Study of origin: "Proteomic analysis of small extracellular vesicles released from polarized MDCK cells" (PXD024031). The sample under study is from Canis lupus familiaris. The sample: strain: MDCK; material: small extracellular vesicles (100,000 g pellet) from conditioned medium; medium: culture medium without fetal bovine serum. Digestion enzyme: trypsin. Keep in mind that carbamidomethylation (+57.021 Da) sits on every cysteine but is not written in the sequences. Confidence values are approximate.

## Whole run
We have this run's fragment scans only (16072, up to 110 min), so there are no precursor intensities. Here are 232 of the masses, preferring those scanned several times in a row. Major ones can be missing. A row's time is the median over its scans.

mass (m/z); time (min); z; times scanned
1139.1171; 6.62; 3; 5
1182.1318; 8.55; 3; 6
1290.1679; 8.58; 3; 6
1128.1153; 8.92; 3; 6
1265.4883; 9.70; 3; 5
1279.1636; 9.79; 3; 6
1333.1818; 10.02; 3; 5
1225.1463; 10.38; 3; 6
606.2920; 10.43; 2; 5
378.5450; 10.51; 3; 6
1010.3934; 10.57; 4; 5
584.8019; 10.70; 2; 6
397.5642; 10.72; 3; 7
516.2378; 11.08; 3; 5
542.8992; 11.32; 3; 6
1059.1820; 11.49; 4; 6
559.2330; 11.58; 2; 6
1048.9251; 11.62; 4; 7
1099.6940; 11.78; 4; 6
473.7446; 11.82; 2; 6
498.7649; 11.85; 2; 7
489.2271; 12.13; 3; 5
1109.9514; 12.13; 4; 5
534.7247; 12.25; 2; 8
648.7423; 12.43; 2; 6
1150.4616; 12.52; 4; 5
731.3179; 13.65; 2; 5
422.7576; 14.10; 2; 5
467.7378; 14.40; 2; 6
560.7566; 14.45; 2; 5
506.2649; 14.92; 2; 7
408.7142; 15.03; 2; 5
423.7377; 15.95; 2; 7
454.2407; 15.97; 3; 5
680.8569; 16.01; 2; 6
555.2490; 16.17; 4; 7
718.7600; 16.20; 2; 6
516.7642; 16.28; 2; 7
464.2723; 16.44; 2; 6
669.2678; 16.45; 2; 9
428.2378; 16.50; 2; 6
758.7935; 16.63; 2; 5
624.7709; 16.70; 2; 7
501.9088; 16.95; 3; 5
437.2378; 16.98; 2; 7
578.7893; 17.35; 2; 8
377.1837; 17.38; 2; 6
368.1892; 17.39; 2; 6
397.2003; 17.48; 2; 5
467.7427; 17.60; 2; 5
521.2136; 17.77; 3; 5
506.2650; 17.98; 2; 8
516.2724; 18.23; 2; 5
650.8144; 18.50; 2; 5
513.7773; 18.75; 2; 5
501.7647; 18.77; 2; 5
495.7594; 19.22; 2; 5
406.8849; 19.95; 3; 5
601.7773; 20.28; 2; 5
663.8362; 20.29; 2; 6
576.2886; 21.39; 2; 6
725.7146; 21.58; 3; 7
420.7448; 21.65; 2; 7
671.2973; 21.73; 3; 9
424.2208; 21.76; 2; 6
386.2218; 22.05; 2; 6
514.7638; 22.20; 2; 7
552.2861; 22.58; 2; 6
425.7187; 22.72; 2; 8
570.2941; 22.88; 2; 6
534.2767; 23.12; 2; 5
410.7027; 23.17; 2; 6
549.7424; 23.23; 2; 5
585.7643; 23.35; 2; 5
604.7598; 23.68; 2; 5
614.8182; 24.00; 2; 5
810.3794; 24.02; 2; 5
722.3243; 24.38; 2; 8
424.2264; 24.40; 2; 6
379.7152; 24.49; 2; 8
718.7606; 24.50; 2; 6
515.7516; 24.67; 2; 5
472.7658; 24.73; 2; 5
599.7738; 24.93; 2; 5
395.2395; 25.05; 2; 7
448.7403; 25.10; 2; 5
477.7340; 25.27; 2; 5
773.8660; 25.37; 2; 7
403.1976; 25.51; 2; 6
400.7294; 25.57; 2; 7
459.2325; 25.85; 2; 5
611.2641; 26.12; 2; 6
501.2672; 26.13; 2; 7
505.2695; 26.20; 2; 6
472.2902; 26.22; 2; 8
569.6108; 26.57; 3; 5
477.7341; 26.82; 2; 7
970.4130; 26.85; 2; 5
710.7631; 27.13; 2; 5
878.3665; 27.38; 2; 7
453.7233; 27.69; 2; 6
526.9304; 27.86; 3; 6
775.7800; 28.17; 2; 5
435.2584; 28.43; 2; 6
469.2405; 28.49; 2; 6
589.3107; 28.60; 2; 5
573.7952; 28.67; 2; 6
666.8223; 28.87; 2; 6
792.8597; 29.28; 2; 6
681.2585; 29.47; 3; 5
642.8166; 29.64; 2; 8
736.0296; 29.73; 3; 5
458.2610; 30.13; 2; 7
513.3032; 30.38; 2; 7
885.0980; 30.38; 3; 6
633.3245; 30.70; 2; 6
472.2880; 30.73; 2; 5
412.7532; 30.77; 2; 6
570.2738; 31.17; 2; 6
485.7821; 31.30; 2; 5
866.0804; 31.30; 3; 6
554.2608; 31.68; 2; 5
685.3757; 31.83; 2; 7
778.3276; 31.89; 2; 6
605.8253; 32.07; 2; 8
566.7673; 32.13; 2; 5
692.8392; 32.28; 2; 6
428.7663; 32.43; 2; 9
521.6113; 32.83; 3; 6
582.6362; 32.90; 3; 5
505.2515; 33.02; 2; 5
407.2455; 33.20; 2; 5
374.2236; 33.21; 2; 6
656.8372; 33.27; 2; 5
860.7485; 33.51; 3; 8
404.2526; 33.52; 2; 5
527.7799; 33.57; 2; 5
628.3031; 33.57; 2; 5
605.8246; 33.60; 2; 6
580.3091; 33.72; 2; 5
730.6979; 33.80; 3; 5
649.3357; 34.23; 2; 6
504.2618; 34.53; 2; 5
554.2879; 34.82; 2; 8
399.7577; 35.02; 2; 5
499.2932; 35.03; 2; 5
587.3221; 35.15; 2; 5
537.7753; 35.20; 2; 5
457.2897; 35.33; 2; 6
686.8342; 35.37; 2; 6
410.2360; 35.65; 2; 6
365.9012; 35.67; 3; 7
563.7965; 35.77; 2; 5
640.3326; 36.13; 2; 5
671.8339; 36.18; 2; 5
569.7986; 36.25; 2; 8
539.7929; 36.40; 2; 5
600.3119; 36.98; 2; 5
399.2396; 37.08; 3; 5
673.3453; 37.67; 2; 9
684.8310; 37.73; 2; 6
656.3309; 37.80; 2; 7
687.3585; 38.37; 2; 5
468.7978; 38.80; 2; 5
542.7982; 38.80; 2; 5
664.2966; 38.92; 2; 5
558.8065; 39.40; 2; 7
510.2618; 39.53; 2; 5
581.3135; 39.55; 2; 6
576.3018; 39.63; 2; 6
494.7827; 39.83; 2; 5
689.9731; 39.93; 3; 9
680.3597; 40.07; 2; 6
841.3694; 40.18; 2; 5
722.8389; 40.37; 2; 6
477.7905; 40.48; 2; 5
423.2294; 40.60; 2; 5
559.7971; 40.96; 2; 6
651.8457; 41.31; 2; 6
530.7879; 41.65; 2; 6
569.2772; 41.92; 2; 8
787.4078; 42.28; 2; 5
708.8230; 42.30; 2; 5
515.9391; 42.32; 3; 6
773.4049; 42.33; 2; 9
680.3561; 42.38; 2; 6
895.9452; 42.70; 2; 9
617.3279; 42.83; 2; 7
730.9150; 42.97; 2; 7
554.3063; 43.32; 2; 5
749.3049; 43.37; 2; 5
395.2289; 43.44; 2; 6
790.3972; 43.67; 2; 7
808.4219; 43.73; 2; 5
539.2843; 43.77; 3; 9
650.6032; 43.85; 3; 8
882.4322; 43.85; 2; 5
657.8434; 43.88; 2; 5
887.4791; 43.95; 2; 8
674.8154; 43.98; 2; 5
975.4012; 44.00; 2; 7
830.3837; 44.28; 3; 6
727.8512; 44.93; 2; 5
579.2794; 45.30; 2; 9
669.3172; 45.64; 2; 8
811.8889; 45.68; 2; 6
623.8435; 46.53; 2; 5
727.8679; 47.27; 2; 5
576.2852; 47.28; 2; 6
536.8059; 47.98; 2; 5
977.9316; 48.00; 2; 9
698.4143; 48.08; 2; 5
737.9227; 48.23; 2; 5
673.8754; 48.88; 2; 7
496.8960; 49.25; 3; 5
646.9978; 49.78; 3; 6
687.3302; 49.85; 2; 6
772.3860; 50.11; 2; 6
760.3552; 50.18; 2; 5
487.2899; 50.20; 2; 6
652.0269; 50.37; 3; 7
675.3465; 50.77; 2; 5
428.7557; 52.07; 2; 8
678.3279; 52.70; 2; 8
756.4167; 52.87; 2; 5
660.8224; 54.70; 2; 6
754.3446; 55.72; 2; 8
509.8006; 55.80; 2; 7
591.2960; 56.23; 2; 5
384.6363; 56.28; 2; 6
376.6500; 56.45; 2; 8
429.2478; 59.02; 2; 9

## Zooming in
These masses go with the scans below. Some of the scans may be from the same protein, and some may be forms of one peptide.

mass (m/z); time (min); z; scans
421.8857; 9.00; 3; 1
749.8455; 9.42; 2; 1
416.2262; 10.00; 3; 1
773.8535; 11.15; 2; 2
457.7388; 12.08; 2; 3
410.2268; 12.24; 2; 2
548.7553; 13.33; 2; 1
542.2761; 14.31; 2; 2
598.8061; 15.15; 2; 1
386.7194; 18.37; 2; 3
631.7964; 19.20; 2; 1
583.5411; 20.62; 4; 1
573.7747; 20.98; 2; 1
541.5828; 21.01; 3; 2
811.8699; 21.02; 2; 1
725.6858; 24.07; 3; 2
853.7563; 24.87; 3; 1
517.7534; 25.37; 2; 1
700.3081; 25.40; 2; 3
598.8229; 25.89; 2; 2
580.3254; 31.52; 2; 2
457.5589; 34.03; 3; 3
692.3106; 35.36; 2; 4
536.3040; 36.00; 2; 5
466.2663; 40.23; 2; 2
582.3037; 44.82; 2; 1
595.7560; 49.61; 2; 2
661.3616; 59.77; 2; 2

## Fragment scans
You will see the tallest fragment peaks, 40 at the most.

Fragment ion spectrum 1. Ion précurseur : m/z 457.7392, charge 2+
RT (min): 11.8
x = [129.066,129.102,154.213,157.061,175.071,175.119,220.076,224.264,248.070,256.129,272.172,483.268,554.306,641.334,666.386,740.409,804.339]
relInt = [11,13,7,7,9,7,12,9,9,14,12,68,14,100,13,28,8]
Ion assignments: y1 +R at 175.119, y2 +P at 272.172, y4 +PN at 483.268, y5 +A at 554.306, y6 +S at 641.334, y7 +V at 740.409, b2 +SS at 175.071, b2-H2O at 157.061, b3-H2O at 256.129
Best candidate: SSVSAPNPR
Confidence in the match: very strong
Not ruled out: nothing close

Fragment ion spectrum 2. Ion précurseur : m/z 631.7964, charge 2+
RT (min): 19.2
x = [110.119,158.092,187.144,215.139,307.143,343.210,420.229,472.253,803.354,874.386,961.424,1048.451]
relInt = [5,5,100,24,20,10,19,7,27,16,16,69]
Ion assignments: y3 +APR at 343.210, y4 +E at 472.253, y7 +TDD at 803.354, y8 +A at 874.386, y9 +S at 961.424, y10 +S at 1048.451, b2 +TL at 215.139, y1-NH3 at 158.092, a2 at 187.144
Best candidate: TLSSATDDEAPR
Confidence in the match: very strong
Not ruled out: nothing close

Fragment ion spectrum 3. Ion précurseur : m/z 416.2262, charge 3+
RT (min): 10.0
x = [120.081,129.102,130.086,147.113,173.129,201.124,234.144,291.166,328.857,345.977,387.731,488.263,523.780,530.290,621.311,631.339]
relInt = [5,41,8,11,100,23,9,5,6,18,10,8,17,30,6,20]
Ion assignments: y1 +K at 147.113, y2 +S at 234.144, y3 +G at 291.166, y6 +PAA at 530.290, y7 +T at 631.339, y10²⁺ +SEK at 488.263, y11²⁺ +A at 523.780, b2 +SL at 201.124, y1-H2O at 129.102, y1-NH3 at 130.086, a2 at 173.129
Best candidate: SLASEKTPAAGSK
Confidence in the match: very strong
Not ruled out: nothing close

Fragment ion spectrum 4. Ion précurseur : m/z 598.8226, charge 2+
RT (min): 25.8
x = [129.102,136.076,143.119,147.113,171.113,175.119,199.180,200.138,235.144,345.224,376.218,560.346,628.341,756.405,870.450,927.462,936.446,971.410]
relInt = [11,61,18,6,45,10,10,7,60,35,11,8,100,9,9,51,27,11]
Ion assignments: y1 +R at 175.119, y3 +IG at 345.224, y6 +PAD at 628.341, y7 +Q at 756.405, y8 +N at 870.450, y9 +G at 927.462, b2 +VA at 171.113, a2 at 143.119
Best candidate: VAVGNQPADIGR
Confidence in the match: very strong
Not ruled out: nothing close

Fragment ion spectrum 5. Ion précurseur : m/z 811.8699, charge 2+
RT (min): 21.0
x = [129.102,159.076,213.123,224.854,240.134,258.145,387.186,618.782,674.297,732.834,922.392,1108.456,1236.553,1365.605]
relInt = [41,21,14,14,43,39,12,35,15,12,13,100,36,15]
Ion assignments: y7 at 922.392, y9 +GE at 1108.456, y10 +K at 1236.553, y10²⁺ at 618.782, y11 +E at 1365.605, y12²⁺ +V at 732.834, b2 +SA at 159.076, b3 +V at 258.145, b4 +E at 387.186, y11-H2O²⁺ at 674.297, b3-H2O at 240.134
Best candidate: SAVEKGEELSCEER
Confidence in the match: strong
Not ruled out: nothing close

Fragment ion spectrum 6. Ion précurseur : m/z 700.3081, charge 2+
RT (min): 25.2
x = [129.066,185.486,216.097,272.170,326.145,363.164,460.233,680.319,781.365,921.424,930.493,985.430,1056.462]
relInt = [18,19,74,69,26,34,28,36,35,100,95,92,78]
Ion assignments: y2 +PR at 272.170, y4 +GM at 460.233, y6 +GY at 680.319, y7 +T at 781.365, y9 +GM[Oxidation] at 985.430, y10 +A at 1056.462, b2 +GA at 129.066, b3 +S at 216.097, y9-CH4SO at 921.424, b4-H2O at 326.145
Best candidate: GASQAGM[Oxidation]TGYGMPR
Confidence in the match: very strong
Not ruled out: nothing close

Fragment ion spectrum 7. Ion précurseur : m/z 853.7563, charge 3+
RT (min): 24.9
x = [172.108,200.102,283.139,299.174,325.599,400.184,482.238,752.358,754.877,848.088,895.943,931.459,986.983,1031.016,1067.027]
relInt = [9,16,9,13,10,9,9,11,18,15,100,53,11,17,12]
Ion assignments: y16²⁺ at 754.877, y19²⁺ +PGQ at 895.943, y20²⁺ +A at 931.459, y22²⁺ +AQ at 1031.016, b2 +QA at 200.102, b3 +V at 299.174, y21-NH3²⁺ at 986.983, b8-NH3 at 752.358, a2 at 172.108, precursor-NH3³⁺ at 848.088, int(PGQ) at 283.139, int(EAAQ) at 400.184
Best candidate: QAVEAAQAPGQPEAGAGREPSGPGQAK
Confidence in the match: weak
Not ruled out: nothing close

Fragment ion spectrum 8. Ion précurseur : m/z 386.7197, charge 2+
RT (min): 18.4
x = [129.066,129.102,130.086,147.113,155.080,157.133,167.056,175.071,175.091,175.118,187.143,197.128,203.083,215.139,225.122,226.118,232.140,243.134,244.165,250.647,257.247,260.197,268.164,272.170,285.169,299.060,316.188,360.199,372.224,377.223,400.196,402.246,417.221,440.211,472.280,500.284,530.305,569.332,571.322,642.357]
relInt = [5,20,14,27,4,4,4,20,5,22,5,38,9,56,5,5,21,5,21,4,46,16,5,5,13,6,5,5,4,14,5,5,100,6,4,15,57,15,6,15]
Ion assignments: y1 +R at 175.118, y2 +G at 232.140, y3 +Q at 360.199, y4 +G at 417.221, y5 +L at 530.305, b2 +EL at 243.134, y4-NH3 at 400.196, b2-H2O at 225.122, a2 at 215.139
Best candidate: ELLGQGR
Confidence in the match: strong
Not ruled out: nothing close

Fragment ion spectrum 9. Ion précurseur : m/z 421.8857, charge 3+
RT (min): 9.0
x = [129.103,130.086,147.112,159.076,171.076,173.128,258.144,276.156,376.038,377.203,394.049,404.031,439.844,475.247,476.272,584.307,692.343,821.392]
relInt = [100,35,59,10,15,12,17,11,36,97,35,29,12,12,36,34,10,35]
Ion assignments: y1 +K at 147.112, y2 +E at 276.156, y3 +T at 377.203, y4 +V at 476.272, y6 +DT at 692.343, y7 +E at 821.392, y8²⁺ +K at 475.247, y1-H2O at 129.103, y1-NH3 at 130.086, y2-H2O at 258.144
Best candidate: NTVKEDTVTEK
Confidence in the match: very strong
Not ruled out: nothing close

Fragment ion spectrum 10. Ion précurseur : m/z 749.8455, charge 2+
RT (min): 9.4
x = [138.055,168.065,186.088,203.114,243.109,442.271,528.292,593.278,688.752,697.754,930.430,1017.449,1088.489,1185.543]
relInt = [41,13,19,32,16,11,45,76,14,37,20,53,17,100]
Ion assignments: y5 at 528.292, y9 at 930.430, y10 +S at 1017.449, y11 +A at 1088.489, y12 +P at 1185.543, y12²⁺ at 593.278, b3 +AGG at 186.088, int(GGQ) at 243.109
Best candidate: AGGQPASGGCQPAGQR
Confidence in the match: strong
Not ruled out: nothing close

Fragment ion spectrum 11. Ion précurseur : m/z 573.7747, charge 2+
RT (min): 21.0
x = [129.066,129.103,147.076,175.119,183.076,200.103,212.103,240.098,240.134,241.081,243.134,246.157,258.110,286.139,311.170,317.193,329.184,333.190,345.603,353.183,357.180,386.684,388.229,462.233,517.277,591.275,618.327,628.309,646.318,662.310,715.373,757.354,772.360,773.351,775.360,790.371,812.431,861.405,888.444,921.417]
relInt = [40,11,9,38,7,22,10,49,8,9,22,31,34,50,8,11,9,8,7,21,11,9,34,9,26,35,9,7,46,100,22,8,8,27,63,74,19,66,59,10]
Ion assignments: y1 +R at 175.119, y3 +AS at 333.190, y4 +E at 462.233, y5 +E at 591.275, y6 +A at 662.310, y7 +Q at 790.371, y8 +A at 861.405, b3 +GDL at 286.139, b4 +A at 357.180, y7-H2O at 772.360, y7-NH3 at 773.351, y7-H2O²⁺ at 386.684, a4 at 329.184, int(AQ) at 200.103
Best candidate: GDLAQAEEASR
Confidence in the match: very strong
Not ruled out: nothing close
Further peaks fit a co-eluting peptide: EQLEEEAAAR/2 at m/z 573.28, with y2 at 246.157, b2 at 258.110, y3 at 317.193, y4 at 388.229, y5 at 517.277, y6 at 646.318, y7 at 775.360, y8 at 888.444

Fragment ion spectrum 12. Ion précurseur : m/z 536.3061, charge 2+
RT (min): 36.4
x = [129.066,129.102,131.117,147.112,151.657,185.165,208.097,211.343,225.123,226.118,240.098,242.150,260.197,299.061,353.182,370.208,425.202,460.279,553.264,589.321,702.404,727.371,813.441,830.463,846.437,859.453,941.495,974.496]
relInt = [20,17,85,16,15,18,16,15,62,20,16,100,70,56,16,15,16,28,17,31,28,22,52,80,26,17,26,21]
Ion assignments: y1 +K at 147.112, y2 +L at 260.197, y4 +AE at 460.279, y5 +E at 589.321, y6 +I at 702.404, y7 +Q at 830.463, b2 +LQ at 242.150, b3 +Q at 370.208, y1-H2O at 129.102, y7-NH3 at 813.441, y8-NH3 at 941.495, b2-NH3 at 225.123, b3-NH3 at 353.182
Best candidate: LQQIEAELK
Confidence in the match: strong
Not ruled out: nothing close

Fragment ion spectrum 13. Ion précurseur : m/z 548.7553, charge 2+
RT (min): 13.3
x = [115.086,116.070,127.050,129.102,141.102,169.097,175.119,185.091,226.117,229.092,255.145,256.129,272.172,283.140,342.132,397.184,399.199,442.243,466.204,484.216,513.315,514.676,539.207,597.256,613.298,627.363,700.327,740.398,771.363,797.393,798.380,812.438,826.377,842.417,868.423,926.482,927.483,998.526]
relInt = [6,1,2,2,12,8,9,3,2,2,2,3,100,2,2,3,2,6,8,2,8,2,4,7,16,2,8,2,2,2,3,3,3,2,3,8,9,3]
Ion assignments: y1 +R at 175.119, y2 +P at 272.172, y5 +PED at 613.298, y6 +S at 700.327, y7 +A at 771.363, y8 +P at 868.423, b4 at 229.092, b6 +PA at 397.184, b7 +S at 484.216, y2-NH3 at 255.145, b7-H2O at 466.204, int(PA-CO) at 141.102, int(PA) at 169.097, int(SP) at 185.091, int(GPA) at 226.117, int(PAS) at 256.129, int(GGPA) at 283.140, int(PED) at 342.132, int(PASPED) at 597.256
Best candidate: GGGGPASPEDPR
Confidence in the match: very strong
Not ruled out: nothing close

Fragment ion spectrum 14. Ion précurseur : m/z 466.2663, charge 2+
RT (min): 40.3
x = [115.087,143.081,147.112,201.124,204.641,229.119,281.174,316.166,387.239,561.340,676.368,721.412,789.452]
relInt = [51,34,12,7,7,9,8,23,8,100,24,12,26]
Ion assignments: y1 +K at 147.112, y5 at 561.340, y5²⁺ at 281.174, y6 +D at 676.368, y7 +L at 789.452, b2 +AA at 143.081, a2 at 115.087, int(LD-CO) at 201.124, int(LD) at 229.119, int(PAF) at 316.166
Best candidate: AALDPAFVK
Confidence in the match: very strong
Not ruled out: nothing close

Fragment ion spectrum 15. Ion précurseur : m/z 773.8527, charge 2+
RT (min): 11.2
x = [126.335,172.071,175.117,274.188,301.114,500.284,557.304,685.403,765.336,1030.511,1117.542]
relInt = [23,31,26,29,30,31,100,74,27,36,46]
Ion assignments: y1 +R at 175.117, y2 +V at 274.188, y4 +PE at 500.284, y5 +G at 557.304, y6 +K at 685.403, y9 +SEE at 1030.511, y10 +S at 1117.542, b2 +GN at 172.071, b3 +E at 301.114, precursor-NH3²⁺ at 765.336
Best candidate: GNEESSEEKGPEVR
Confidence in the match: very strong
Not ruled out: nothing close

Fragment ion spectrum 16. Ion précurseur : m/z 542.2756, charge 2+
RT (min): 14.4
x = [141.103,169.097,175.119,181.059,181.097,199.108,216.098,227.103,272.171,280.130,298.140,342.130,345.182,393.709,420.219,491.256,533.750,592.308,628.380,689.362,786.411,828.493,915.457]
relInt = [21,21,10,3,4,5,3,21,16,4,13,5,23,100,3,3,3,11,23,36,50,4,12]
Ion assignments: y1 +R at 175.119, y4 +ASS at 420.219, y5 +A at 491.256, y6 +T at 592.308, y7 +P at 689.362, y7²⁺ at 345.182, y8 +P at 786.411, y8²⁺ at 393.709, y9 +E at 915.457, b2 +AP at 169.097, b3 +E at 298.140, b3-H2O at 280.130, a2 at 141.103, int(PT-H2O) at 181.097, int(PT) at 199.108, int(PE) at 227.103
Best candidate: APEPPTAASSR
Confidence in the match: very strong
Not ruled out: nothing close

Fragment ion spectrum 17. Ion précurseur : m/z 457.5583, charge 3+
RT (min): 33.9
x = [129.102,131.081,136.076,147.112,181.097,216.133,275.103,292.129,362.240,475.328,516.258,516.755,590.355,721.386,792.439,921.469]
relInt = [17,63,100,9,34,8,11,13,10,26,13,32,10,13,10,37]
Ion assignments: y1 +K at 147.112, y3 +SK at 362.240, y4 +I at 475.328, y5 +D at 590.355, y6 +M at 721.386, y7 +A at 792.439, y8 +E at 921.469, y1-H2O at 129.102, y9-H2O²⁺ at 516.258, y9-NH3²⁺ at 516.755, a2 at 131.081, int(SK) at 216.133, int(YQ) at 292.129, Y immonium at 136.076
Best candidate: SAYQEAMDISKK
Confidence in the match: very strong
Not ruled out: nothing close

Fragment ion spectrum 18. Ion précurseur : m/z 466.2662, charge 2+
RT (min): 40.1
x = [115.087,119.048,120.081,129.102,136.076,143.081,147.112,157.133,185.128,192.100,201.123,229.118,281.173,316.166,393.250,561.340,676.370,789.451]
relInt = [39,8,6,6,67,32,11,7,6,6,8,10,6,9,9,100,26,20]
Same precursor as scan 14 and at about the same time. The peaks in common include scan 14's b2, y1, y5, y5²⁺, y6 and y7.
Ion assignments: y1 +K at 147.112, y3 +FV at 393.250, y5 +PA at 561.340, y5²⁺ at 281.173, y6 +D at 676.370, y7 +L at 789.451, b2 +AA at 143.081, y1-H2O at 129.102, a2 at 115.087, int(AL-CO) at 157.133, int(AL) at 185.128, int(LD-CO) at 201.123, int(LD) at 229.118, int(PAF) at 316.166, F immonium at 120.081
Best candidate: AALDPAFVK
Confidence in the match: very strong
Not ruled out: nothing close

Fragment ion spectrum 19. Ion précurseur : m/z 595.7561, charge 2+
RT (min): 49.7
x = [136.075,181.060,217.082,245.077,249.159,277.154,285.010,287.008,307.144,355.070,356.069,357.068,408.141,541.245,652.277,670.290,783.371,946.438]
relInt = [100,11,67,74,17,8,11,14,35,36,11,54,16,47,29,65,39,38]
Ion assignments: y2 +CK at 307.144, y4 +SF at 541.245, y5 +E at 670.290, y6 +L at 783.371, y7 +Y at 946.438, b2 +DE at 245.077, b3 +Y at 408.141, y5-H2O at 652.277, a2 at 217.082, int(YL-CO) at 249.159, int(YL) at 277.154, Y immonium at 136.075
Best candidate: DEYLESFCK
Confidence in the match: very strong
Not ruled out: nothing close

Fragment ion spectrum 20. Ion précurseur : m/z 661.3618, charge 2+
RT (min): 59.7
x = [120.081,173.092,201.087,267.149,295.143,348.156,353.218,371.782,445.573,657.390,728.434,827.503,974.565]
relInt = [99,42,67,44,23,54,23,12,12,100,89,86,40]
Ion assignments: y7 at 657.390, y8 +A at 728.434, y9 +V at 827.503, y10 +F at 974.565, b2 +AE at 201.087, b3 +F at 348.156, a2 at 173.092, int(FF-CO) at 267.149, int(FF) at 295.143, int(PVGV) at 353.218, F immonium at 120.081
Best candidate: AEFFVAPVGVASK
Confidence in the match: strong
Not ruled out: nothing close

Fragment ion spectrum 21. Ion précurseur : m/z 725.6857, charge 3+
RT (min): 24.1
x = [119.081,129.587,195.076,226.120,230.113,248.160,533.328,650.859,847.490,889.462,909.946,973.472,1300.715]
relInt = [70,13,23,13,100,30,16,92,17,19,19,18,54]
Ion assignments: y2 +TK at 248.160, y5 +SVV at 533.328, y8 +GKE at 847.490, y12 at 1300.715, y12²⁺ at 650.859, y18²⁺ at 973.472, b2 +TQ at 230.113, int(PQ) at 226.120
Best candidate: TQESGEQDPQEVGKESVVTK
Confidence in the match: strong
Not ruled out: nothing close

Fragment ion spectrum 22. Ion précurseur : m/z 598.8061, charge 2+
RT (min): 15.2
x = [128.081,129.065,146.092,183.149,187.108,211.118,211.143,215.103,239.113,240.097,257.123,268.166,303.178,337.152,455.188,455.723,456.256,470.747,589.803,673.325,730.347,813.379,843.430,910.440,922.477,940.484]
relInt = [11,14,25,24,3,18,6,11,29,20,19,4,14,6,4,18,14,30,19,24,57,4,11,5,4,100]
Ion assignments: y2 +QR at 303.178, y6 at 673.325, y7 +G at 730.347, y8 +L at 843.430, y9 +P at 940.484, y9²⁺ at 470.747, b2 +QQ at 257.123, y9-H2O at 922.477, b2-H2O at 239.113, b2-NH3 at 240.097, b3-NH3 at 337.152, precursor-H2O²⁺ at 589.803, int(PL-CO) at 183.149, int(PL) at 211.143, int(PLG) at 268.166
Best candidate: QQPLGPSGEQR
Confidence in the match: very strong
Not ruled out: nothing close

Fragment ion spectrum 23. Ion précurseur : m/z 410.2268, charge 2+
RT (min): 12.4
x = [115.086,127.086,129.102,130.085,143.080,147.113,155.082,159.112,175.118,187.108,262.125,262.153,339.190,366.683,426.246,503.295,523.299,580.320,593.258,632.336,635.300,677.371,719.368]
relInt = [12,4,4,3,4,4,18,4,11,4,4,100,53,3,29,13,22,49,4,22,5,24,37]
Ion assignments: y1 +R at 175.118, y4 +PGP at 426.246, y5 +P at 523.299, y5²⁺ at 262.153, y6 +G at 580.320, y7 +P at 677.371, y7²⁺ at 339.190, b2 +AA at 143.080, a2 at 115.086, int(PG-CO) at 127.086, int(PG) at 155.082
Best candidate: AAPGPPGPR
Confidence in the match: very strong
Not ruled out: nothing close

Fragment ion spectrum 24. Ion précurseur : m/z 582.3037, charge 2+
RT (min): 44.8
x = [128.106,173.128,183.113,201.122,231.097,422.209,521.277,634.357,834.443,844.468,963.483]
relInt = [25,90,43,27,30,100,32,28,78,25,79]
Ion assignments: y4 at 422.209, y5 +V at 521.277, y6 +I at 634.357, y8 +AE at 834.443, y9 +E at 963.483, b2 +VT at 201.122, b2-H2O at 183.113, a2 at 173.128, int(TE) at 231.097
Best candidate: VTEAEIVSMGK
Confidence in the match: very strong
Not ruled out: nothing close

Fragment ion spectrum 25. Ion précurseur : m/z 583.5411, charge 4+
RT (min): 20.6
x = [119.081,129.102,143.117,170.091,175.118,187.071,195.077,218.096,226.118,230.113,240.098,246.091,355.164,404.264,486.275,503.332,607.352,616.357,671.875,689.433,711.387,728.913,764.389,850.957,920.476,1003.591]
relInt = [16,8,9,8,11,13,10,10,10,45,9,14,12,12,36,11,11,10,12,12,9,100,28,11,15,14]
Relative to scan 21, this peptide measures about 156.10 Da heavier. Shared peaks include scan 21's b2. Shifted by that mass, divided by the ion's charge: that scan's y2 to 404.264 (y3 here), y5 to 689.433 (y6 here), y8 to 1003.591 (y9 here), y12²⁺ to 728.913 (y13²⁺ here).
Ion assignments: y1 +R at 175.118, y3 +TK at 404.264, y4 +V at 503.332, y6 +SV at 689.433, y9 +GKE at 1003.591, y11²⁺ +EV at 616.357, y13²⁺ +PQ at 728.913, y13³⁺ at 486.275, b2 +TQ at 230.113, y11-H2O²⁺ at 607.352, y12-NH3²⁺ at 671.875, int(GE) at 187.071, int(PQ) at 226.118, int(PQE) at 355.164
Best candidate: TQESGEQDPQEVGKESVVTKR
Confidence in the match: strong
Not ruled out: nothing close

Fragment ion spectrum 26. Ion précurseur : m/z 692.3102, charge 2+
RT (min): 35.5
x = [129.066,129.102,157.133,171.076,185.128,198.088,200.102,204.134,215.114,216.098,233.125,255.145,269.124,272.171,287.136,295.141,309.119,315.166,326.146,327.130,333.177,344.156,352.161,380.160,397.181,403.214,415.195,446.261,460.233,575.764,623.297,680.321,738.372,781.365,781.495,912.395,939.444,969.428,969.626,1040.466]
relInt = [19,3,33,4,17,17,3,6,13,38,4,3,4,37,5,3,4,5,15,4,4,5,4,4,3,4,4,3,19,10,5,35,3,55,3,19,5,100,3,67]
Compared with scan 6, this peptide measures about 16.00 Da lighter. Shared peaks include that scan's b2, b3, y2, y4, y6 and y7. Shifted by that mass: that scan's y9 to 969.428, y10 to 1040.466.
Ion assignments: y2 +PR at 272.171, y3 +M at 403.214, y4 +G at 460.233, y5 +Y at 623.297, y6 +G at 680.321, y7 +T at 781.365, y9 +GM at 969.428, y10 +A at 1040.466, b2 +GA at 129.066, b3 +S at 216.098, b4 +Q at 344.156, b5 +A at 415.195, y2-NH3 at 255.145, y11-H2O²⁺ at 575.764, b3-H2O at 198.088, b4-H2O at 326.146, b4-NH3 at 327.130, b5-H2O at 397.181, int(QA) at 200.102, int(ASQ-H2O) at 269.124, int(ASQ) at 287.136
Best candidate: GASQAGMTGYGMPR
Confidence in the match: very strong
Not ruled out: nothing close

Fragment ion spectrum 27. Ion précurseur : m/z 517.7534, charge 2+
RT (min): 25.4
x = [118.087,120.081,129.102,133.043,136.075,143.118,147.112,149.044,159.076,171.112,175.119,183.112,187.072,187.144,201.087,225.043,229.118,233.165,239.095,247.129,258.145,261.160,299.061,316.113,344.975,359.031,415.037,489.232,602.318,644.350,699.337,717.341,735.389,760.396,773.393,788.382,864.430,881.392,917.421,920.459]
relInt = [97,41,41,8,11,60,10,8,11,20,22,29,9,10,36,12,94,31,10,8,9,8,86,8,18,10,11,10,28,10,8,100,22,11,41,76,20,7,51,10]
Ion assignments: y1 +V at 118.087, y2 +E at 247.129, b5 at 489.232, b6 +L at 602.318, b7 +D at 717.341, b8 +A at 788.382, b9 +E at 917.421, y2-H2O at 229.118, b2-NH3 at 183.112, b7-H2O at 699.337, int(AD-CO) at 159.076, int(AD) at 187.072, int(AE) at 201.087, int(DAE) at 316.113
Best candidate: KADSSLDAEV
Confidence in the match: very strong
Not ruled out: nothing close

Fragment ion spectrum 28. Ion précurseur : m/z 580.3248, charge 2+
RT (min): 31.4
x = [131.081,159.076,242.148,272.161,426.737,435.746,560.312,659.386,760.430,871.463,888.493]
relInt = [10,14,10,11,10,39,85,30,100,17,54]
Ion assignments: y5 at 560.312, y6 +V at 659.386, y7 +T at 760.430, y8 +Q at 888.493, b2 +SA at 159.076, b3 +I at 272.161, y8-NH3 at 871.463, y8-H2O²⁺ at 435.746, a2 at 131.081, int(IQ) at 242.148
Best candidate: SAIQTVGLQSR
Confidence in the match: very strong
Not ruled out: nothing close

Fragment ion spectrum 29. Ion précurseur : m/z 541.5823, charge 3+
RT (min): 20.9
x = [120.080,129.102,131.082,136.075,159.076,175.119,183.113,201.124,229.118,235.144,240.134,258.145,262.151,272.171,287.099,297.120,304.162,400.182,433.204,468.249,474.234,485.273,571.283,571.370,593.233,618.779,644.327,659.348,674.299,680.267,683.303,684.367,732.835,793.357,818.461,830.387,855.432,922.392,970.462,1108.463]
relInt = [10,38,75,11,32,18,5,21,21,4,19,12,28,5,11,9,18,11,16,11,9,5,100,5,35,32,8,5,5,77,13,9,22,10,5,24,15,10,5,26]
The same neutral mass as scan 5, in a different charge state and at about the same time. Recurring here: scan 5's b2, b3, y7, y9, y10²⁺ and y12²⁺.
Ion assignments: y1 +R at 175.119, y2 +E at 304.162, y3 +E at 433.204, y4 +C at 593.233, y4²⁺ at 297.120, y5 +S at 680.267, y6 +L at 793.357, y7 +E at 922.392, y9 +GE at 1108.463, y10²⁺ +K at 618.779, y11²⁺ +E at 683.303, y12²⁺ +V at 732.835, b2 +SA at 159.076, b3 +V at 258.145, b8 at 830.387, y11-H2O²⁺ at 674.299, b3-H2O at 240.134, a2 at 131.082, int(LS-H2O) at 183.113, int(LS) at 201.124
Best candidate: SAVEKGEELSCEER
Confidence in the match: very strong
Not ruled out: nothing close
Further peaks fit a co-eluting peptide: LDGNLPPDSR/2 at m/z 542.28, with b2 at 229.118, y2 at 262.151, b4 at 400.182, y4 at 474.234, y5 at 571.283, y6 at 684.367, y8 at 855.432, y9 at 970.462

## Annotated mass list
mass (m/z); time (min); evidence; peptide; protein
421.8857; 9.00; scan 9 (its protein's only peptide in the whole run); NTVKEDTVTEK; UEVLD (rests on one peptide)
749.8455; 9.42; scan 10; AGGQPASGGCQPAGQR; Ladinin 1 (A0A8C0QCZ5)
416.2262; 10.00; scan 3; SLASEKTPAAGSK; Ladinin 1 (A0A8C0QCZ5)
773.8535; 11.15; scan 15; GNEESSEEKGPEVR; SFN
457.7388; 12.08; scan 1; SSVSAPNPR; VARS1
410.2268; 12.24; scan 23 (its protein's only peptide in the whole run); AAPGPPGPR; H15 domain-containing protein (A0A8C0RJS9) (rests on one peptide)
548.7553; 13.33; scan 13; GGGGPASPEDPR; PRRT1B
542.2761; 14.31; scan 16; APEPPTAASSR; Ladinin 1 (A0A8C0QCZ5)
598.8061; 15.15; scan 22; QQPLGPSGEQR; Ladinin 1 (A0A8C0QCZ5)
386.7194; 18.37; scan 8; ELLGQGR; Ladinin 1 (A0A8C0QCZ5)
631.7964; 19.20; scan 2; TLSSATDDEAPR; Ladinin 1 (A0A8C0QCZ5)
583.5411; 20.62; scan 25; TQESGEQDPQEVGKESVVTKR; Ladinin 1 (A0A8C0QCZ5)
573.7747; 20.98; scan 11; GDLAQAEEASR; PRRT1B
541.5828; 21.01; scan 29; SAVEKGEELSCEER; SFN
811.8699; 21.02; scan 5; SAVEKGEELSCEER; SFN
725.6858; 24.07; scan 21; TQESGEQDPQEVGKESVVTK; Ladinin 1 (A0A8C0QCZ5)
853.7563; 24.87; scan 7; QAVEAAQAPGQPEAGAGREPSGPGQAK (uncertain); Ladinin 1 (A0A8C0QCZ5), if the peptide is right
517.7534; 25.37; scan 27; KADSSLDAEV; Ladinin 1 (A0A8C0QCZ5)
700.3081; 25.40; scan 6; GASQAGM[Oxidation]TGYGMPR; TAGLN2
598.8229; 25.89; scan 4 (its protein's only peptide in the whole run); VAVGNQPADIGR; MX1 (rests on one peptide)
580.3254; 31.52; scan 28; SAIQTVGLQSR; HSD17B12
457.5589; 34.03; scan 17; SAYQEAMDISKK; SFN
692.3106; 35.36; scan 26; GASQAGMTGYGMPR; TAGLN2
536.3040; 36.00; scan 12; LQQIEAELK; VARS1
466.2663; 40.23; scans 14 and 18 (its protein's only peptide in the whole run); AALDPAFVK; Sulfurtransferase (A0A8C0MUT2) (rests on one peptide)
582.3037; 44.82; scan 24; VTEAEIVSMGK; FLNB
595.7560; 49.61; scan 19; DEYLESFCK; CCDC80
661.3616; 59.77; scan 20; AEFFVAPVGVASK; Ladinin 1 (A0A8C0QCZ5)

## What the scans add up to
- Scans 1 and 12: 2 peptides of Valine--tRNA ligase (VARS1, A0A8I3NMY0). These scans cover residues 326-334 and 1243-1251 of its 1264 residues.
- Scans 2, 3, 8, 10, 16, 20, 21, 22, 25 and 27: 10 peptides of Ladinin 1 (A0A8C0QCZ5). These scans cover residues 190-201, 283-293, 397-409, 415-430, 450-460, 554-566, 573-579, 607-627 and 633-642 of its 906 residues. Scan 7 may belong here too.
- Scans 5, 15, 17 and 29: 3 peptides of Stratifin (SFN, A0A8C0N3J1). These scans cover residues 28-41, 69-82 and 149-160 of its 248 residues.
- Scans 11 and 13: 2 peptides of Proline rich transmembrane protein 1B (PRRT1B, A0A8I3P309). These scans cover residues 84-95 and 290-300 of its 331 residues.